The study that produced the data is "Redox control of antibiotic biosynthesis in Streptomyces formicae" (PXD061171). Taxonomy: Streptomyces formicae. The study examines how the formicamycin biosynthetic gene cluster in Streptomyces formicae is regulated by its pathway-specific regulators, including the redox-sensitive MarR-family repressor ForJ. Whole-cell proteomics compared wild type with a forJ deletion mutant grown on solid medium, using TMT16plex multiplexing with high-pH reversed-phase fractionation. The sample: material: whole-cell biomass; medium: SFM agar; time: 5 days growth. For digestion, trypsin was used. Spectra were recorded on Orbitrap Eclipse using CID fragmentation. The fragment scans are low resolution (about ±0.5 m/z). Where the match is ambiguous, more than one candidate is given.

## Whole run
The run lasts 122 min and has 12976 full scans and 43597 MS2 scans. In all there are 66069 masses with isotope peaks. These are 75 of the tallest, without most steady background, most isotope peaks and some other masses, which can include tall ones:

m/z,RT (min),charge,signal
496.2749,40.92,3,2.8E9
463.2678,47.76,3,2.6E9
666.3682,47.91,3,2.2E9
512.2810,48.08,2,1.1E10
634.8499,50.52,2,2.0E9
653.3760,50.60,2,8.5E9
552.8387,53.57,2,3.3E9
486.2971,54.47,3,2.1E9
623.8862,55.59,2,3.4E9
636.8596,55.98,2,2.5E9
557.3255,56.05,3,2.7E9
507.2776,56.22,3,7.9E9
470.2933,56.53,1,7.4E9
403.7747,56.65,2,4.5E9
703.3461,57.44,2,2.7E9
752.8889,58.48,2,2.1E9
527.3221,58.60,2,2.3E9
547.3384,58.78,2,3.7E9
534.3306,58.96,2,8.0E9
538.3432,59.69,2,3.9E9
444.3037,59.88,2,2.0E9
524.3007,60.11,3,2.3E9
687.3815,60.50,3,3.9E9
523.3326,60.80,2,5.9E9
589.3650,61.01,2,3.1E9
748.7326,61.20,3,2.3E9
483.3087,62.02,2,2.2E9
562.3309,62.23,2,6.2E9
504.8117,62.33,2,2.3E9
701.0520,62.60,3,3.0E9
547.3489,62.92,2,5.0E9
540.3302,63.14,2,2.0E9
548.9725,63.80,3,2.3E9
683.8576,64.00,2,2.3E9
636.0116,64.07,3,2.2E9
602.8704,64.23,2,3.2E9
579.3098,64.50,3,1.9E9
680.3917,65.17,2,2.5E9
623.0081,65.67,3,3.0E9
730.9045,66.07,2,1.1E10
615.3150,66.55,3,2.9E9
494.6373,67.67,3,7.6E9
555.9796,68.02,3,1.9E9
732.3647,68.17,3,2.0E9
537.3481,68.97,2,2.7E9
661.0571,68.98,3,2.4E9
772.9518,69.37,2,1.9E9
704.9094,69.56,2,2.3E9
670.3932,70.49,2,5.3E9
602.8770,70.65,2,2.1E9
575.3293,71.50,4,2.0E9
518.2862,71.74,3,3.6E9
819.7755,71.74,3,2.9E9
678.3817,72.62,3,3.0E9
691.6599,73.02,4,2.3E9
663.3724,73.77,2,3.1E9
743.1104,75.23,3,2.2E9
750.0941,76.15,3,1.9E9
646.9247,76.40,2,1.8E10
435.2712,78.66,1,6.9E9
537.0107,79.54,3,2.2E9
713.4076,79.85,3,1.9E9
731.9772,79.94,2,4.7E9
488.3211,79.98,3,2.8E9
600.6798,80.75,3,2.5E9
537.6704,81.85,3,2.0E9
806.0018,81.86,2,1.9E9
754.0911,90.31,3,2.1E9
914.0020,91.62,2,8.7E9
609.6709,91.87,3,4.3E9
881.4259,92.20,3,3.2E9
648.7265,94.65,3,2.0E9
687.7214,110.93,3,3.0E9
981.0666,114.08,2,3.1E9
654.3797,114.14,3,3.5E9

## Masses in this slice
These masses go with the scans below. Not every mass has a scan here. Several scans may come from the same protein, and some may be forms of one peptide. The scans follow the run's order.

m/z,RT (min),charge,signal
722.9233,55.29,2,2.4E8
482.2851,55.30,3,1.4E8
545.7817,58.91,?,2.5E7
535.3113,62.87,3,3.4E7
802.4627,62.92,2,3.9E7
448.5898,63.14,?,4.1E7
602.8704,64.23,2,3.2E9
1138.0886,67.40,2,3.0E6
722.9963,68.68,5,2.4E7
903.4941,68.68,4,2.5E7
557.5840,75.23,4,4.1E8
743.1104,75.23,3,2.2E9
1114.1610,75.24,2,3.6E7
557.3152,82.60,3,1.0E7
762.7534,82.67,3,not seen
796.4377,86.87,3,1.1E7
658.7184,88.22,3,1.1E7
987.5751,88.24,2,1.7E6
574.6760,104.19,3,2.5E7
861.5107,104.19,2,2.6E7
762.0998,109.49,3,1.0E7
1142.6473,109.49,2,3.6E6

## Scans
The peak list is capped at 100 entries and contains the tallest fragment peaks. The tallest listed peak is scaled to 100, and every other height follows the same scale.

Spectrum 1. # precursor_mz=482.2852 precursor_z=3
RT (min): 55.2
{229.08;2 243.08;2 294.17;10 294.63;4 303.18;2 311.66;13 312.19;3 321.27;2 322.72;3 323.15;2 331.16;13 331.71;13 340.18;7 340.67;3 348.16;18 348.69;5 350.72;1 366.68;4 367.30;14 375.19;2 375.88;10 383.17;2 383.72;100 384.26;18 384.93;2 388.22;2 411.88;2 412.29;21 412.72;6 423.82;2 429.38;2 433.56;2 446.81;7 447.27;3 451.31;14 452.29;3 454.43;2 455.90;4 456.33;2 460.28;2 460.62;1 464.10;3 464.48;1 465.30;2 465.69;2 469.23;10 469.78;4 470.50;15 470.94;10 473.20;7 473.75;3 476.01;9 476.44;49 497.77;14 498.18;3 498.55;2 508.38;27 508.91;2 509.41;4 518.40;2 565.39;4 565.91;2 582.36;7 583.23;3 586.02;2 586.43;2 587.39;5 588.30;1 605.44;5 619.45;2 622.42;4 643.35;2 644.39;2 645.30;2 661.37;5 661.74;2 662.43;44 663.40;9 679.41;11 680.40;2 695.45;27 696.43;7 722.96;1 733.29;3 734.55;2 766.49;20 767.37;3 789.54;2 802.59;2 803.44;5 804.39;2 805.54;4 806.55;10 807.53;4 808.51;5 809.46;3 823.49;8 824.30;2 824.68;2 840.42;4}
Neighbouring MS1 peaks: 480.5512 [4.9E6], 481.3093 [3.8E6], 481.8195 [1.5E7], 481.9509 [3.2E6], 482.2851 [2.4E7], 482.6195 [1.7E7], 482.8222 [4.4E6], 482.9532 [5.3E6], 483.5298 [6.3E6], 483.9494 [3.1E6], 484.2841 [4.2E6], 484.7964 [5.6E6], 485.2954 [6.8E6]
Ion assignments: y1 at 451.31 | y2 at 508.38 | y3 at 622.42 | y3++ at 311.66 | y4 at 679.41 | y4++ at 340.18 | y5++ at 375.88 | b2 at 582.36 | b3 at 695.45 | b4 at 766.49 | b4++ at 383.72 | b5 at 823.49 | b5++ at 412.29 | b6++ at 469.23 | b7++ at 497.77 | y4-NH3 at 662.43 | parent-H2O+++ at 476.44 | y1 isotope at 452.29 | b2 isotope at 583.23 | y4-NH3 isotope at 663.40 | y4 isotope at 680.40 | b3 isotope at 696.43 | b4 isotope at 767.37 | b5 isotope at 824.30
Peptide candidates:
  (+304.21)-YNLAGNGK(+304.21) | 0.99

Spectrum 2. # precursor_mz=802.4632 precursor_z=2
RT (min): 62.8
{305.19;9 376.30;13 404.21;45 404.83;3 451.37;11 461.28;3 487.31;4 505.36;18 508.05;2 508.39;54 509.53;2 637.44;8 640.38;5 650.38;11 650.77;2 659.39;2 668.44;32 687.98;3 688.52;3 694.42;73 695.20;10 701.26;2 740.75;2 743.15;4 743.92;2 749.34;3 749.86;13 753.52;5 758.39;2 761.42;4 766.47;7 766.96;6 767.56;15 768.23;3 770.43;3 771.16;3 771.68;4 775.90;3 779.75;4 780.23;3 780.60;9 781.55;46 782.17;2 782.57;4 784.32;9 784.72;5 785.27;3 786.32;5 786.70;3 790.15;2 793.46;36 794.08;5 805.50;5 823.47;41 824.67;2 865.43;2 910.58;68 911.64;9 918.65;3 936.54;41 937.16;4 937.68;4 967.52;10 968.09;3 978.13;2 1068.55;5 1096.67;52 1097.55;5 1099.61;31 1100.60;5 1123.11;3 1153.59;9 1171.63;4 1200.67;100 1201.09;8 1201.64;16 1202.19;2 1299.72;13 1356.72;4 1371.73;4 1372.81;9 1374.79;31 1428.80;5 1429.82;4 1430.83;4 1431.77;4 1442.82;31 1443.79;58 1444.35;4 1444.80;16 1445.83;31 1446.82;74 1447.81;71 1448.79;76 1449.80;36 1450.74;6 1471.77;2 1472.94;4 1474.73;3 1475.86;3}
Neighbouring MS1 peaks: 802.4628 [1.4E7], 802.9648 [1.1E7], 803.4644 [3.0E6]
Ion assignments: y1 at 451.37 | y2 at 508.39 | y3 at 637.44 | y4 at 694.42 | y5 at 823.47 | y6 at 936.54 | y7 at 1099.61 | y8 at 1200.67 | b1 at 404.21 | b2 at 505.36 | b3 at 668.44 | b4 at 781.55 | b5 at 910.58 | b6 at 967.52 | b7 at 1096.67 | b8 at 1153.59 | y5-H2O at 805.50 | b2-H2O at 487.31 | b3-H2O at 650.38 | a1 at 376.30 | a3 at 640.38 | a4 at 753.52 | parent-H2O++ at 793.46 | y2 isotope at 509.53 | y5 isotope at 824.67 | b5 isotope at 911.64 | b7 isotope at 1097.55 | y7 isotope at 1100.60
Peptide candidates:
  (+304.21)-VTYIEGEGK(+304.21) | 0.99

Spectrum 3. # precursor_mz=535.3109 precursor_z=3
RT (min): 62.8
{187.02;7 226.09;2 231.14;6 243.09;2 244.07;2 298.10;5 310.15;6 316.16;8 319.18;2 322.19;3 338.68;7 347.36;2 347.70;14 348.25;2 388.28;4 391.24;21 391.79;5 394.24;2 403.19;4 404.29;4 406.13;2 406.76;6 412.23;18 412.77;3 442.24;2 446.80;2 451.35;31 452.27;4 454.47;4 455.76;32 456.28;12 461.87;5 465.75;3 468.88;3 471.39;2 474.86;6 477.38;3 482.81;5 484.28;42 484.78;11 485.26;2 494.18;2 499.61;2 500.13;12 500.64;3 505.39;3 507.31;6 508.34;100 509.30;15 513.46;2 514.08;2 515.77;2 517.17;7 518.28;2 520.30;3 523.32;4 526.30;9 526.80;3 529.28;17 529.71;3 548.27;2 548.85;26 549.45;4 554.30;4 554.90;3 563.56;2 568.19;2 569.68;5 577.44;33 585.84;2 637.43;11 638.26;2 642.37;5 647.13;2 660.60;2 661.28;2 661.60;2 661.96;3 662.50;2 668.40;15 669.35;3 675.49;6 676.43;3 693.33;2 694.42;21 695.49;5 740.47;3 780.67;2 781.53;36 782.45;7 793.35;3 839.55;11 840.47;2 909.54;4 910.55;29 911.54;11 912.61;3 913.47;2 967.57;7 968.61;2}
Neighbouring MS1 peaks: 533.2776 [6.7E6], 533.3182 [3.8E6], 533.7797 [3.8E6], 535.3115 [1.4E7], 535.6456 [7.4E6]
Same neutral mass as scan 2, in a different charge state and at about the same time. Recurring here: that scan's b3, b4, b5, b6, y1, y2, y3 and y4.
Ion assignments: y1 at 451.35 | y2 at 508.34 | y3 at 637.43 | y4 at 694.42 | y4++ at 347.70 | y5++ at 412.23 | y6++ at 468.88 | b2 at 505.39 | b3 at 668.40 | b4 at 781.53 | b4++ at 391.24 | b5 at 910.55 | b5++ at 455.76 | b6 at 967.57 | b6++ at 484.28 | b7++ at 548.85 | b8++ at 577.44 | a2 at 477.38 | parent-H2O+++ at 529.28 | y1 isotope at 452.27 | y2 isotope at 509.30 | y3 isotope at 638.26 | b3 isotope at 669.35 | y4 isotope at 695.49 | b4 isotope at 782.45 | b5 isotope at 911.54 | b6 isotope at 968.61
Peptide candidates:
  (+304.21)-VTYIEGEGK(+304.21) | 0.99

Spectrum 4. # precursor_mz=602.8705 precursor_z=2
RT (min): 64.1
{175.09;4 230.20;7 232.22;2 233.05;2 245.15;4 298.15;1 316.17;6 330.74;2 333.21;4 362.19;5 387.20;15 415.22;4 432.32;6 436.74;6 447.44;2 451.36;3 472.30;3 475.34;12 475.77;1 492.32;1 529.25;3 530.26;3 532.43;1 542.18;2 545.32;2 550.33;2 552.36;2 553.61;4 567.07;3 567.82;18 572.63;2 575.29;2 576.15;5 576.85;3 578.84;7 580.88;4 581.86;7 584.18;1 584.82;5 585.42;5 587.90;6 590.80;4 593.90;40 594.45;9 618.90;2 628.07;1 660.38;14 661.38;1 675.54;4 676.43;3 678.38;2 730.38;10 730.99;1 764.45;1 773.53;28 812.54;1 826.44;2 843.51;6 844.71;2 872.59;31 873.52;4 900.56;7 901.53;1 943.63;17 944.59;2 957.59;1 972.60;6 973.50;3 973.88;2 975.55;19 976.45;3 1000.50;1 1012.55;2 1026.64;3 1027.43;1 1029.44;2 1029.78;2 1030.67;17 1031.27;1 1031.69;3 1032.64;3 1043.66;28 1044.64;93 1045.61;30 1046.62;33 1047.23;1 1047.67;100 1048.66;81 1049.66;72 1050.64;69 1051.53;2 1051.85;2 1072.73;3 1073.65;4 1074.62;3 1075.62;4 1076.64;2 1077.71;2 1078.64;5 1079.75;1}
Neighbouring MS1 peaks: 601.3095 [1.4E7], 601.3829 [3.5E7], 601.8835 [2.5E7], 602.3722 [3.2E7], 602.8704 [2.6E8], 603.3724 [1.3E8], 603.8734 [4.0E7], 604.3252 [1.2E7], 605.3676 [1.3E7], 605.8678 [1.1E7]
Ion assignments: y1 at 175.09 | y3 at 333.21 | y4 at 432.32 | y7 at 730.38 | y8 at 843.51 | b1 at 362.19 | b2 at 475.34 | b4 at 660.38 | b5 at 773.53 | b6 at 872.59 | b7 at 943.63 | b8 at 1030.67 | y2-NH3 at 245.15 | y3-NH3 at 316.17 | y4-NH3 at 415.22 | a2 at 447.44 | parent-H2O++ at 593.90 | b4 isotope at 661.38 | y8 isotope at 844.71 | b6 isotope at 873.52 | b7 isotope at 944.59
Peptide candidates:
  (+304.21)-GLQGLVASR | 0.99

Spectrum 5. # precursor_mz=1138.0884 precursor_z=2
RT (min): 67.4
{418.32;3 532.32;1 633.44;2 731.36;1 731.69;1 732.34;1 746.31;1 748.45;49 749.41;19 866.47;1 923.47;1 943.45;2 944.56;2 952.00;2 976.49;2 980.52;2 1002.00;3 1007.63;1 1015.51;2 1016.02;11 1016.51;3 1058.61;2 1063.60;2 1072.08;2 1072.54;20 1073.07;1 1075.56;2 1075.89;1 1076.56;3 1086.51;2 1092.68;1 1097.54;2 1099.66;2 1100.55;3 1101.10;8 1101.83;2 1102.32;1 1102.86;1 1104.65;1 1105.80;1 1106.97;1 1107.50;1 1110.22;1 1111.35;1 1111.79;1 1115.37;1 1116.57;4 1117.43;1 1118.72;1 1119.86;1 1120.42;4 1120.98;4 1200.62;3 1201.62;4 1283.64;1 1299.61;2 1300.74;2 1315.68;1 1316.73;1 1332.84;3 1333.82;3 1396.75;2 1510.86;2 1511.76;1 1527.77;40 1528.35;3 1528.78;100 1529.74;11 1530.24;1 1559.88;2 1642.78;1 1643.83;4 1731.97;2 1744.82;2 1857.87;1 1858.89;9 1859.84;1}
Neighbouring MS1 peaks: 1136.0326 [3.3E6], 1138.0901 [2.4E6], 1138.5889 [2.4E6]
Ion assignments: y12 at 943.45 | y13 at 1099.66 | y14 at 1200.62 | y17 at 1527.77 | b1 at 418.32 | b4 at 748.45 | b7 at 1075.56 | b9 at 1332.84 | b19++ at 1072.54 | b20++ at 1100.55 | b4 isotope at 749.41 | y12 isotope at 944.56
Peptide candidates:
  (+304.21)-LNTDPMVTRPETAGGGGALGG | 0.99

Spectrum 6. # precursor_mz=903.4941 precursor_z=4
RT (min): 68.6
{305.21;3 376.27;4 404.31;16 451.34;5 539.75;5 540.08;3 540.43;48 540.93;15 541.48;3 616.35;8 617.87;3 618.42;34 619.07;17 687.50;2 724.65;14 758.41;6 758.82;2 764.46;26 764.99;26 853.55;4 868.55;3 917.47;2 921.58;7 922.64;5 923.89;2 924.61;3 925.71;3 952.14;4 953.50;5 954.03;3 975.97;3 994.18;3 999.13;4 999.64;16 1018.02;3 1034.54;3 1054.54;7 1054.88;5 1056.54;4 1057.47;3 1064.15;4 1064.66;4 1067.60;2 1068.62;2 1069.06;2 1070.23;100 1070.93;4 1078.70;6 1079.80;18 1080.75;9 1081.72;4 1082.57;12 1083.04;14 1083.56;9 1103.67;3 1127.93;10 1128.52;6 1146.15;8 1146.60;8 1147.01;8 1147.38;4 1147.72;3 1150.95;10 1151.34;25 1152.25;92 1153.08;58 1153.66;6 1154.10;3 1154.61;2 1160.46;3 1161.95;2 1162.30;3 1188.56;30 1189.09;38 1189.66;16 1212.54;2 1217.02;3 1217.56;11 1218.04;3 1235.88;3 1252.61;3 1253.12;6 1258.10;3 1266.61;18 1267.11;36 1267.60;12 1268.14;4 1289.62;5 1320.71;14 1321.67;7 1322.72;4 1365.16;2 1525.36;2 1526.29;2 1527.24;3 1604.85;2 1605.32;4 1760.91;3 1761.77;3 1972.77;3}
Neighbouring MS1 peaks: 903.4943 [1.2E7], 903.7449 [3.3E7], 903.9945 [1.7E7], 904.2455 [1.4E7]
Ion assignments: y1 at 451.34 | y4 at 1079.80 | y4++ at 540.43 | y6 at 1235.88 | y6++ at 618.42 | y8++ at 724.65 | y10++ at 853.55 | y16++ at 1146.60 | y16+++ at 764.46 | y23+++ at 999.64 | y25+++ at 1070.23 | b1 at 404.31 | b3 at 616.35 | b4 at 687.50 | b5 at 758.41 | b6 at 921.58 | b7 at 1034.54 | b10 at 1320.71 | b16++ at 953.50 | b17++ at 1018.02 | b18++ at 1082.57 | b20++ at 1188.56 | b21++ at 1217.56 | b22++ at 1267.11 | a1 at 376.27 | b6 isotope at 922.64 | y4 isotope at 1080.75 | b10 isotope at 1321.67
Peptide candidates:
  (+304.21)-VPDAAYLNGDGSVARDEEPDGVPVK(+304.21)K(+304.21) | 0.99

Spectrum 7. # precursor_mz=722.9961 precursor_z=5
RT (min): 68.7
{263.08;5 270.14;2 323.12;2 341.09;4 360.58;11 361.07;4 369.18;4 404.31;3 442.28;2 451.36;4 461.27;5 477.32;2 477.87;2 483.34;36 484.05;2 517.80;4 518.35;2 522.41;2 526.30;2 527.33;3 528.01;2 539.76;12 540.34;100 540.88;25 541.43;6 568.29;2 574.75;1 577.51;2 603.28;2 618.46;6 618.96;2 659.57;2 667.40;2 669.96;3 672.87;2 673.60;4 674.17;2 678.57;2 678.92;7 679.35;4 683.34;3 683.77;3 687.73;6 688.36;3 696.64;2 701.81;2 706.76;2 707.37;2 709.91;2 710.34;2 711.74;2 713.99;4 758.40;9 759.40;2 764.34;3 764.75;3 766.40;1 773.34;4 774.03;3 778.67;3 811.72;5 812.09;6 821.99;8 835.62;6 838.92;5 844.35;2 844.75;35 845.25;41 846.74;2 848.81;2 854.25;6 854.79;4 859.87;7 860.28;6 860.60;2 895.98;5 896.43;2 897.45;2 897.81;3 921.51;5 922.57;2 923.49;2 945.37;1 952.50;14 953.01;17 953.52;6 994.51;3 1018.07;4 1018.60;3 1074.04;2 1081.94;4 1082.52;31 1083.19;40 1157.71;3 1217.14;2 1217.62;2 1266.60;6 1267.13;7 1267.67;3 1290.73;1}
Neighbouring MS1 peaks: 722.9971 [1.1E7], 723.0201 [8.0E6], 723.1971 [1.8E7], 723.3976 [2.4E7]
Same neutral mass as scan 6, at another charge and at about the same time. The peaks in common include that scan's b1, b5, b6, b17++, b18++, b21++, y1 and y4++.
Ion assignments: y1 at 451.36 | y4++ at 540.34 | y18+++ at 821.99 | b1 at 404.31 | b5 at 758.40 | b6 at 921.51 | b15++ at 895.98 | b17++ at 1018.07 | b18++ at 1082.52 | b21++ at 1217.14 | b22++ at 1266.60 | b2-H2O at 483.34 | b5 isotope at 759.40 | b6 isotope at 922.57
Peptide candidates:
  (+304.21)-VPDAAYLNGDGSVARDEEPDGVPVK(+304.21)K(+304.21) | 0.99

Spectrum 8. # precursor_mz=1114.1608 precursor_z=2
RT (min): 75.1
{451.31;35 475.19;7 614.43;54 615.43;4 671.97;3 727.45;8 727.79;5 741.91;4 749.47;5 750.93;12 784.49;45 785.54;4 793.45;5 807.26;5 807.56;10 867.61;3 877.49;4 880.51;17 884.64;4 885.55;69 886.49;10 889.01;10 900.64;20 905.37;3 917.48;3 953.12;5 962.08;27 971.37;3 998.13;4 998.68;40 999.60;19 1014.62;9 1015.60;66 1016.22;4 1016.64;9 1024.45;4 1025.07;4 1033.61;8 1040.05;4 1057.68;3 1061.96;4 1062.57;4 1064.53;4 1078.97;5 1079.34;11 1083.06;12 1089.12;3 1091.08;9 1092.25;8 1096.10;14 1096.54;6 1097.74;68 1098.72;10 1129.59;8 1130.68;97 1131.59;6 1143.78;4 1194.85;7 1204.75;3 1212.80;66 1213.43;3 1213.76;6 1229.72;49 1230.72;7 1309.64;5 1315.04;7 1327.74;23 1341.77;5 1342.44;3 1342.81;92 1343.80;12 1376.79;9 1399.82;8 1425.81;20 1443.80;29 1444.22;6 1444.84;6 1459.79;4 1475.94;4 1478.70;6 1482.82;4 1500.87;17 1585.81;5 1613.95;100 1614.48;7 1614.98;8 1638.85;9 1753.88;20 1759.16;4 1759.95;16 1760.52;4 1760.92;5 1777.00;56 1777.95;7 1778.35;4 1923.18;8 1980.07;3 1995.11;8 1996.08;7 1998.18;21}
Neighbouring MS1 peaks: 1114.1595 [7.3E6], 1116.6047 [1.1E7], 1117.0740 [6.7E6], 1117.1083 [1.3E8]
Ion assignments: y1 at 451.31 | y2 at 614.43 | y3 at 727.45 | y4 at 784.49 | y5 at 885.55 | y6 at 998.68 | y7 at 1097.74 | y8 at 1212.80 | y9 at 1327.74 | b2 at 900.64 | b3 at 1015.60 | b4 at 1130.68 | b5 at 1229.72 | b6 at 1342.81 | b7 at 1443.80 | b8 at 1500.87 | b8++ at 750.93 | b9 at 1613.95 | b9++ at 807.56 | b10 at 1777.00 | b10++ at 889.01 | y5-H2O at 867.61 | y8-H2O at 1194.85 | b7-H2O at 1425.81 | b8-H2O at 1482.82 | b10-NH3 or y10 at 1759.95 | y2 isotope at 615.43 | y4 isotope at 785.54 | y5 isotope at 886.49 | y6 isotope at 999.60 | y7 isotope at 1098.72 | b4 isotope at 1131.59 | b5 isotope at 1230.72 | b6 isotope at 1343.80 | b10 isotope at 1777.95
Peptide candidates:
  (+304.21)-YK(+304.21)DDVITGLYK(+304.21) | 0.99

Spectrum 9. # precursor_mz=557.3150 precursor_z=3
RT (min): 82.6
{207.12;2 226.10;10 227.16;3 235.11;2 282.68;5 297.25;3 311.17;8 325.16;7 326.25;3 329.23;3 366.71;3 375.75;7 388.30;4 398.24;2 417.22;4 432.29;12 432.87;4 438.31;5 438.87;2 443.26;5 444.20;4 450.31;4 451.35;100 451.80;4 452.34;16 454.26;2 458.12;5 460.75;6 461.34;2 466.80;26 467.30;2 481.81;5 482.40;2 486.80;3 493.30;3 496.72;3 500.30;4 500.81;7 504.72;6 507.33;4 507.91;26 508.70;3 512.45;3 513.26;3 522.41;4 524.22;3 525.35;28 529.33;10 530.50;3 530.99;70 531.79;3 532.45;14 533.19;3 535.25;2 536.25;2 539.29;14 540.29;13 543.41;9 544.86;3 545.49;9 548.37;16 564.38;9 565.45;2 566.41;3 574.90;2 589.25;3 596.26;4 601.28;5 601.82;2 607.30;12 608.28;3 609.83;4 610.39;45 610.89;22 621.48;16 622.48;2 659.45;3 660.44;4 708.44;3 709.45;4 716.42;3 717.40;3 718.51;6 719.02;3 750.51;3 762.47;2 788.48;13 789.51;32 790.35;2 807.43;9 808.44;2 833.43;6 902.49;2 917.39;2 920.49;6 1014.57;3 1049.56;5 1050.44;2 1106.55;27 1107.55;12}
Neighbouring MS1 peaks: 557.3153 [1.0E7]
Ion assignments: y1 at 451.35 | y1++ at 226.10 | y2 at 564.38 | y3 at 621.48 | y4 at 750.51 | y5++ at 432.29 | y6++ at 481.81 | y7++ at 532.45 | b2 at 235.11 | b6 at 607.30 | b7 at 708.44 | b8 at 807.43 | b9 at 920.49 | b10 at 1049.56 | b10++ at 525.35 | b11 at 1106.55 | b12++ at 610.39 | a2 at 207.12 | y2 isotope at 565.45 | b6 isotope at 608.28 | y3 isotope at 622.48 | b8 isotope at 808.44 | b10 isotope at 1050.44 | b11 isotope at 1107.55
Peptide candidates:
  SFGTDVTVIEGLK(+304.21) | 0.99

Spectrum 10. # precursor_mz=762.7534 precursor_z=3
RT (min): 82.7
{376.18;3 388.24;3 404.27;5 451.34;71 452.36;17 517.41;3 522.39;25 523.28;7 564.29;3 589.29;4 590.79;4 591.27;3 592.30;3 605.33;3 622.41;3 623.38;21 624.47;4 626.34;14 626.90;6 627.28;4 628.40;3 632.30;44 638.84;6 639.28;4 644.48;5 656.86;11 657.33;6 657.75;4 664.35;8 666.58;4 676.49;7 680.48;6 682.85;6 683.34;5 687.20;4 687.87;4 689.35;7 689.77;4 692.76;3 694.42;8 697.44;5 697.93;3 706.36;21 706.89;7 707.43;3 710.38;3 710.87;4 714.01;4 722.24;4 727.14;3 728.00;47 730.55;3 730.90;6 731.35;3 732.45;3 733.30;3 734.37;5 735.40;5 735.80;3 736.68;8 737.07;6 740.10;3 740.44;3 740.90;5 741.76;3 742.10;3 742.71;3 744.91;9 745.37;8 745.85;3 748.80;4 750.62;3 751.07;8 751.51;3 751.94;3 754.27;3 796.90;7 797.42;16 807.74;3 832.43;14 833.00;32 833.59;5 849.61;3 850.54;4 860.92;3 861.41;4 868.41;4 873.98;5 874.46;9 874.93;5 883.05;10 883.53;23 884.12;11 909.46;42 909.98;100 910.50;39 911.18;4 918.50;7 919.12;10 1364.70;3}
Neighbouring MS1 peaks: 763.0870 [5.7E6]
Ion assignments: y1 at 451.34 | y2 at 522.39 | y3 at 623.38 | y4 at 694.42 | b5 at 734.37 | b10++ at 626.34 | b11 at 1364.70 | b14++ at 832.43 | b16-H2O++ at 909.46 | a5 at 706.36 | y1 isotope at 452.36 | y2 isotope at 523.28 | y3 isotope at 624.47
Peptide candidates:
  (+304.21)-EASAADPYAALDLATAK(+304.21) | 0.99

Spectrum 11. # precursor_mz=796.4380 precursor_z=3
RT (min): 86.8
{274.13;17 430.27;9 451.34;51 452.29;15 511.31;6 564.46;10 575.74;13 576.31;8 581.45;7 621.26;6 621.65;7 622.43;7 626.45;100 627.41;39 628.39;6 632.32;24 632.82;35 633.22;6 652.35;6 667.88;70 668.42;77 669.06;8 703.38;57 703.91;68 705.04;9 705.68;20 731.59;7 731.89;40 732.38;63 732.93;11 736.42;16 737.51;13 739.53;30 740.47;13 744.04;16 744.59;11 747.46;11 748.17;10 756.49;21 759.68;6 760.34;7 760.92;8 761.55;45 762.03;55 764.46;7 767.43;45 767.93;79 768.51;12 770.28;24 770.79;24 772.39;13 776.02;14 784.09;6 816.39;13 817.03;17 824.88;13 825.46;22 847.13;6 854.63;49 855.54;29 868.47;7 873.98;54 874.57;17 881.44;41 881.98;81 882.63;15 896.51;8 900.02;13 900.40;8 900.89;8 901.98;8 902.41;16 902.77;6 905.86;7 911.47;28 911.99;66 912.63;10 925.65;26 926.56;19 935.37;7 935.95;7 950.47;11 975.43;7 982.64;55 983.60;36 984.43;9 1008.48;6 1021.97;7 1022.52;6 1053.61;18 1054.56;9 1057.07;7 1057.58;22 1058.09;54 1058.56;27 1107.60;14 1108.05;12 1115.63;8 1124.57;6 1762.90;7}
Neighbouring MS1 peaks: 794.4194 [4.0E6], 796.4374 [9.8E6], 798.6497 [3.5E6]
Ion assignments: y2 at 274.13 | y4 at 430.27 | y6 at 626.45 | y7 at 739.53 | y8 at 854.63 | y9 at 925.65 | y10 at 982.64 | y11 at 1053.61 | y12 at 1124.57 | b4 at 764.46 | b6 at 950.47 | b10++ at 667.88 | b11++ at 703.38 | b12++ at 732.38 | b13++ at 767.43 | b14++ at 824.88 | b15++ at 881.44 | b19++ at 1057.58 | b4-NH3 at 747.46 | a4 at 736.42 | b20++ or y12-NH3 at 1107.60 | y6 isotope at 627.41 | y7 isotope at 740.47 | y8 isotope at 855.54 | y9 isotope at 926.56 | y10 isotope at 983.60 | y11 isotope at 1054.56
Peptide candidates:
  (+304.21)-TETQSVAELAAGADLPVGVVR | 0.90

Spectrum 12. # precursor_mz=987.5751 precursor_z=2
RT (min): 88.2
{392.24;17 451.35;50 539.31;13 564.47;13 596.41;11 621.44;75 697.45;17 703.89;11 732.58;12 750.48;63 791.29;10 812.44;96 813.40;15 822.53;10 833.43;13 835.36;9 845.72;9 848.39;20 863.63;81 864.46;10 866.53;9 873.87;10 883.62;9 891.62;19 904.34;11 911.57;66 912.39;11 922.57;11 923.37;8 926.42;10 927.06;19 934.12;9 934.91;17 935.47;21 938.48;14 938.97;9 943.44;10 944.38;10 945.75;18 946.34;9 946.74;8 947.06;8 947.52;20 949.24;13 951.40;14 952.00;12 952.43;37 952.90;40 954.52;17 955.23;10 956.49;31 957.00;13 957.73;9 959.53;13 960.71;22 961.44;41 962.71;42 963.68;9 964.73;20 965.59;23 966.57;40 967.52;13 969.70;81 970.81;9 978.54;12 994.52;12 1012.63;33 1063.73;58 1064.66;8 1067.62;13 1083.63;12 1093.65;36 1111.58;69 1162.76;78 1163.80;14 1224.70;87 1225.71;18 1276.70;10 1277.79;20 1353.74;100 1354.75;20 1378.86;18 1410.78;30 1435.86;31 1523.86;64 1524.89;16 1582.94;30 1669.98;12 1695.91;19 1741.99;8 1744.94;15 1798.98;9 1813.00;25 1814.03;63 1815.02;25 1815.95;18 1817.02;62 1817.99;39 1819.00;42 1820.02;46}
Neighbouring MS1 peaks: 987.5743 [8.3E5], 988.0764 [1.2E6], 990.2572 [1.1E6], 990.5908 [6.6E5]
Compared with scan 9, the neutral mass is about 304.21 Da heavier. Shared peaks include scan 9's y1, y2, y3 and y4. Shifted by that mass: that scan's b2 to 539.31, b6 to 911.57, b7 to 1012.63, b8 to 1111.58, b9 to 1224.70.
Ion assignments: y1 at 451.35 | y2 at 564.47 | y3 at 621.44 | y4 at 750.48 | y5 at 863.63 | y6 at 962.71 | y7 at 1063.73 | y8 at 1162.76 | y9 at 1277.79 | y10 at 1378.86 | y11 at 1435.86 | y12 at 1582.94 | b1 at 392.24 | b2 at 539.31 | b3 at 596.41 | b4 at 697.45 | b5 at 812.44 | b6 at 911.57 | b7 at 1012.63 | b8 at 1111.58 | b9 at 1224.70 | b10 at 1353.74 | b11 at 1410.78 | b12 at 1523.86 | b7-H2O at 994.52 | b8-H2O at 1093.65 | a8 at 1083.63 | parent-H2O++ at 978.54 | b5 isotope at 813.40 | y5 isotope at 864.46 | b6 isotope at 912.39 | y6 isotope at 963.68 | y7 isotope at 1064.66 | y8 isotope at 1163.80 | b9 isotope at 1225.71 | b10 isotope at 1354.75 | b12 isotope at 1524.89
Peptide candidates:
  (+304.21)-SFGTDVTVIEGLK(+304.21) | 0.99

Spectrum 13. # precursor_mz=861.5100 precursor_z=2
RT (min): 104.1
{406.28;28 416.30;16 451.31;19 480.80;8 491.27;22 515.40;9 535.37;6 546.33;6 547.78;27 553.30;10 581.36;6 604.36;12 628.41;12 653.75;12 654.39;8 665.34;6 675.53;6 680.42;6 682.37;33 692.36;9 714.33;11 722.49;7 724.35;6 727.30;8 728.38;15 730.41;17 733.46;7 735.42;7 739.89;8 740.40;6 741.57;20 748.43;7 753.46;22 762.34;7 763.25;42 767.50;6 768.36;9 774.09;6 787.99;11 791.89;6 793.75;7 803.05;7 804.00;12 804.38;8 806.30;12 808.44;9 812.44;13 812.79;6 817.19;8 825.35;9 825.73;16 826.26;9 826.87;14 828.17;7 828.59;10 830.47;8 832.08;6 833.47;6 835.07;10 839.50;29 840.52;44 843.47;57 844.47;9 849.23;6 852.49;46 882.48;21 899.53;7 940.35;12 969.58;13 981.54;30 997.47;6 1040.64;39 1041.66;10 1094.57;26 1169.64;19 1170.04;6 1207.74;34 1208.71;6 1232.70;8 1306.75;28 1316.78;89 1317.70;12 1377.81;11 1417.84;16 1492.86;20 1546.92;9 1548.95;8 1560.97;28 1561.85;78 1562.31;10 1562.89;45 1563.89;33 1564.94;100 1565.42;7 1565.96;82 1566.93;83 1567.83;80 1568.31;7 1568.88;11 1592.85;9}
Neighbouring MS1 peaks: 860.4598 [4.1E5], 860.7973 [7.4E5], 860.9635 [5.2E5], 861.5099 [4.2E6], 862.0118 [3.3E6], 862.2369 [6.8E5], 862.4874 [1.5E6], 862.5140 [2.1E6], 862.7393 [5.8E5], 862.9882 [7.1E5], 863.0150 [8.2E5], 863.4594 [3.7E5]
Ion assignments: y4 at 416.30 | y5 at 515.40 | y6 at 628.41 | y7 at 741.57 | y8 at 840.52 | y9 at 969.58 | y10 at 1040.64 | y11 at 1169.64 | y12 at 1316.78 | b1 at 406.28 | b2 at 553.30 | b3 at 682.37 | b4 at 753.46 | b5 at 882.48 | b6 at 981.54 | b7 at 1094.57 | b8 at 1207.74 | b9 at 1306.75 | b10 at 1377.81 | b2-H2O at 535.37 | b3-NH3 at 665.34 | b4-H2O at 735.42 | a3 at 654.39 | parent-H2O++ at 852.49 | y10 isotope at 1041.66 | b8 isotope at 1208.71 | y12 isotope at 1317.70
Peptide candidates:
  (+304.21)-TFEAEVLLVAIGR | 0.99

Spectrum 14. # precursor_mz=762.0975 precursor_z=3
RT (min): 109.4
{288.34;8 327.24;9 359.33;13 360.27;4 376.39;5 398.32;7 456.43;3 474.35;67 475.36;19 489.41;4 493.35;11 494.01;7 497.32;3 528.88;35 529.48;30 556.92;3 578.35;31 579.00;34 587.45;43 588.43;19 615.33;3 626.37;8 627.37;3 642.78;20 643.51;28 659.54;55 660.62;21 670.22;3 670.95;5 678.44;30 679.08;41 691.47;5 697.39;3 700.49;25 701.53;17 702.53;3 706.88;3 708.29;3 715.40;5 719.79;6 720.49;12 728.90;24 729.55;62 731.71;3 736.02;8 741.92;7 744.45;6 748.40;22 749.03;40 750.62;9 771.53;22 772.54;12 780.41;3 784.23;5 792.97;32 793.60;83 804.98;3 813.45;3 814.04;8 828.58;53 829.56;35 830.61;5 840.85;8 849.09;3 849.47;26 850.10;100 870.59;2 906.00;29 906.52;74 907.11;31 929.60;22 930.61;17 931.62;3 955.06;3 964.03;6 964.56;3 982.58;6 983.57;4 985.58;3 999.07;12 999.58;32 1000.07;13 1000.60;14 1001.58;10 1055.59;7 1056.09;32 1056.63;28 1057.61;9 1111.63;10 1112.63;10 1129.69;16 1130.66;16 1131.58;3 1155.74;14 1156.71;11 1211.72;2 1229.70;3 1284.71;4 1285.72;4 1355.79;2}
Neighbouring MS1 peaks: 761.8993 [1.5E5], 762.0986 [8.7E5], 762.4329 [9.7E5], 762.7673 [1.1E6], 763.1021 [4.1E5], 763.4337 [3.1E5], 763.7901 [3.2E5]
Ion assignments: y2 at 288.34 | y3 at 359.33 | y4 at 474.35 | y5 at 587.45 | y6 at 700.49 | y7 at 771.53 | y8 at 828.58 | y9 at 929.60 | y11 at 1129.69 | y16++ at 813.45 | b1 at 376.39 | b2 at 489.41 | b4 at 659.54 | b6 at 870.59 | b7 at 985.58 | b7++ at 493.35 | b8 at 1056.63 | b9 at 1155.74 | b10 at 1284.71 | b10++ at 642.78 | b11 at 1355.79 | b11++ at 678.44 | b12++ at 728.90 | b14++ at 792.97 | b15++ at 849.47 | b16++ at 906.00 | b18++ at 999.07 | y11-H2O at 1111.63 | y12-NH3 at 1211.72 | y3 isotope at 360.27 | y4 isotope at 475.36 | y5 isotope at 588.43 | b4 isotope at 660.62 | y7 isotope at 772.54 | y8 isotope at 829.56 | y9 isotope at 930.61 | b8 isotope at 1057.61 | b9 isotope at 1156.71
Peptide candidates:
  (+304.21)-ALGLPNDAVEATGALLDALR | 0.99

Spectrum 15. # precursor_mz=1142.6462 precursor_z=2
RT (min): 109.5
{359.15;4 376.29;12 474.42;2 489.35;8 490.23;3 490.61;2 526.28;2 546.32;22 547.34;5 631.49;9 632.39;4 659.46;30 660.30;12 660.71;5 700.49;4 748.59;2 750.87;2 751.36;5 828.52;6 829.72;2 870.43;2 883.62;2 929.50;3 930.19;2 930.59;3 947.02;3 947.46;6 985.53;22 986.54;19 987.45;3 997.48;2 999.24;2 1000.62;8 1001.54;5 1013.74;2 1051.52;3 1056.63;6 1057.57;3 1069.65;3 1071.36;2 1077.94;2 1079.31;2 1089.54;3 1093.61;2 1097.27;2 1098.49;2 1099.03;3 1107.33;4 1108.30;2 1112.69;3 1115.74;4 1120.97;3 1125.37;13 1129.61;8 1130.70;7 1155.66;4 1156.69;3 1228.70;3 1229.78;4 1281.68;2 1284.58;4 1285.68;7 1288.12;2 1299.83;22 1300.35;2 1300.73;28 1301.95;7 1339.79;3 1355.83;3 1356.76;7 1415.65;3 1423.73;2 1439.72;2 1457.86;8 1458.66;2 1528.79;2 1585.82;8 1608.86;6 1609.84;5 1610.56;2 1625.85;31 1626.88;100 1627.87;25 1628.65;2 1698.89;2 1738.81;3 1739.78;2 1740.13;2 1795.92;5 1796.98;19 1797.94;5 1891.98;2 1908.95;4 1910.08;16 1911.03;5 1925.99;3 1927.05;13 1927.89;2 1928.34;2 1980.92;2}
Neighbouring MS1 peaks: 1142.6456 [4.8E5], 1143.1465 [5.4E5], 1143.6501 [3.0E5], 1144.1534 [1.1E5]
The same neutral mass as scan 14, in a different charge state and at about the same time. Shared peaks include that scan's b10, b11, y3, y4, y6, y8, y9 and y11.
Ion assignments: y3 at 359.15 | y4 at 474.42 | y6 at 700.49 | y8 at 828.52 | y9 at 929.50 | y10 at 1000.62 | y11 at 1129.61 | y12 at 1228.70 | y13 at 1299.83 | y15 at 1528.79 | y16 at 1625.85 | y18 at 1795.92 | b1 at 376.29 | b2 at 489.35 | b3 at 546.32 | b4 at 659.46 | b7 at 985.53 | b8 at 1056.63 | b9 at 1155.66 | b10 at 1284.58 | b11 at 1355.83 | b17 at 1925.99 | y11-NH3 at 1112.69 | y16-NH3 at 1608.86 | b12-NH3 at 1439.72 | a4 at 631.49 | b2 isotope at 490.23 | b3 isotope at 547.34 | b4 isotope at 660.30 | y8 isotope at 829.72 | y10 isotope at 1001.54 | b8 isotope at 1057.57 | b9 isotope at 1156.69 | y16-NH3 isotope at 1609.84
Peptide candidates:
  (+304.21)-ALGLPNDAVEATGALLDALR | 0.99

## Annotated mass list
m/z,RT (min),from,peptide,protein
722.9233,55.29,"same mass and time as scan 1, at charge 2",(+304.21)-YNLAGNGK(+304.21),Dihydrolipoyl dehydrogenase (A0A291Q6R6)
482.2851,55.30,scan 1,(+304.21)-YNLAGNGK(+304.21),Dihydrolipoyl dehydrogenase (A0A291Q6R6)
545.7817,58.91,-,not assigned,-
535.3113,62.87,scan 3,(+304.21)-VTYIEGEGK(+304.21),Dihydrolipoyl dehydrogenase (A0A291Q6R6)
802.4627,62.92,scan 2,(+304.21)-VTYIEGEGK(+304.21),Dihydrolipoyl dehydrogenase (A0A291Q6R6)
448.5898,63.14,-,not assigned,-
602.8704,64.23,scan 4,(+304.21)-GLQGLVASR,Dihydrolipoyl dehydrogenase (A0A291Q6R6)
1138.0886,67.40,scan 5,(+304.21)-LNTDPMVTRPETAGGGGALGG,hpf
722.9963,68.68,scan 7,(+304.21)-VPDAAYLNGDGSVARDEEPDGVPVK(+304.21)K(+304.21),hpf
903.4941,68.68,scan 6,(+304.21)-VPDAAYLNGDGSVARDEEPDGVPVK(+304.21)K(+304.21),hpf
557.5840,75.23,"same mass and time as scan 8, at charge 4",(+304.21)-YK(+304.21)DDVITGLYK(+304.21),Dihydrolipoyl dehydrogenase (A0A291Q6R6)
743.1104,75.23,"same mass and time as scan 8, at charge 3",(+304.21)-YK(+304.21)DDVITGLYK(+304.21),Dihydrolipoyl dehydrogenase (A0A291Q6R6)
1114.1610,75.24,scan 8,(+304.21)-YK(+304.21)DDVITGLYK(+304.21),Dihydrolipoyl dehydrogenase (A0A291Q6R6)
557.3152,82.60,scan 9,SFGTDVTVIEGLK(+304.21),Dihydrolipoyl dehydrogenase (A0A291Q6R6)
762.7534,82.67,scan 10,(+304.21)-EASAADPYAALDLATAK(+304.21),hpf
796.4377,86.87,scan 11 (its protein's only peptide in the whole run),(+304.21)-TETQSVAELAAGADLPVGVVR,Multi-component regulatory system-2 (A0A291Q232) (rests on one peptide)
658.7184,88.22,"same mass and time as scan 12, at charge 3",(+304.21)-SFGTDVTVIEGLK(+304.21),Dihydrolipoyl dehydrogenase (A0A291Q6R6)
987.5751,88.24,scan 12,(+304.21)-SFGTDVTVIEGLK(+304.21),Dihydrolipoyl dehydrogenase (A0A291Q6R6)
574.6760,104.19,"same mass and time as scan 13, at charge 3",(+304.21)-TFEAEVLLVAIGR,Dihydrolipoyl dehydrogenase (A0A291Q6R6)
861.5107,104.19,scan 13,(+304.21)-TFEAEVLLVAIGR,Dihydrolipoyl dehydrogenase (A0A291Q6R6)
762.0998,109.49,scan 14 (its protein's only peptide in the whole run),(+304.21)-ALGLPNDAVEATGALLDALR,Transcription regulator [contains diacylglycerol kinase catalytic domain] (A0A291QFT3) (rests on one peptide)
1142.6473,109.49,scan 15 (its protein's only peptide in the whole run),(+304.21)-ALGLPNDAVEATGALLDALR,Transcription regulator [contains diacylglycerol kinase catalytic domain] (A0A291QFT3) (rests on one peptide)

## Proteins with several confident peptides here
- Scans 1, 2, 3, 4, 8, 9, 12 and 13: 6 peptides of Dihydrolipoyl dehydrogenase (KY5_2165, A0A291Q6R6). These scans cover residues 90-109, 111-119, 193-205, 255-267 and 375-382 of its 462 residues.
- Scans 5, 6, 7 and 10: 3 peptides of Ribosome hibernation promoting factor (hpf, A0A291Q904). These scans cover residues 72-88, 118-143 and 210-230 of its 230 residues.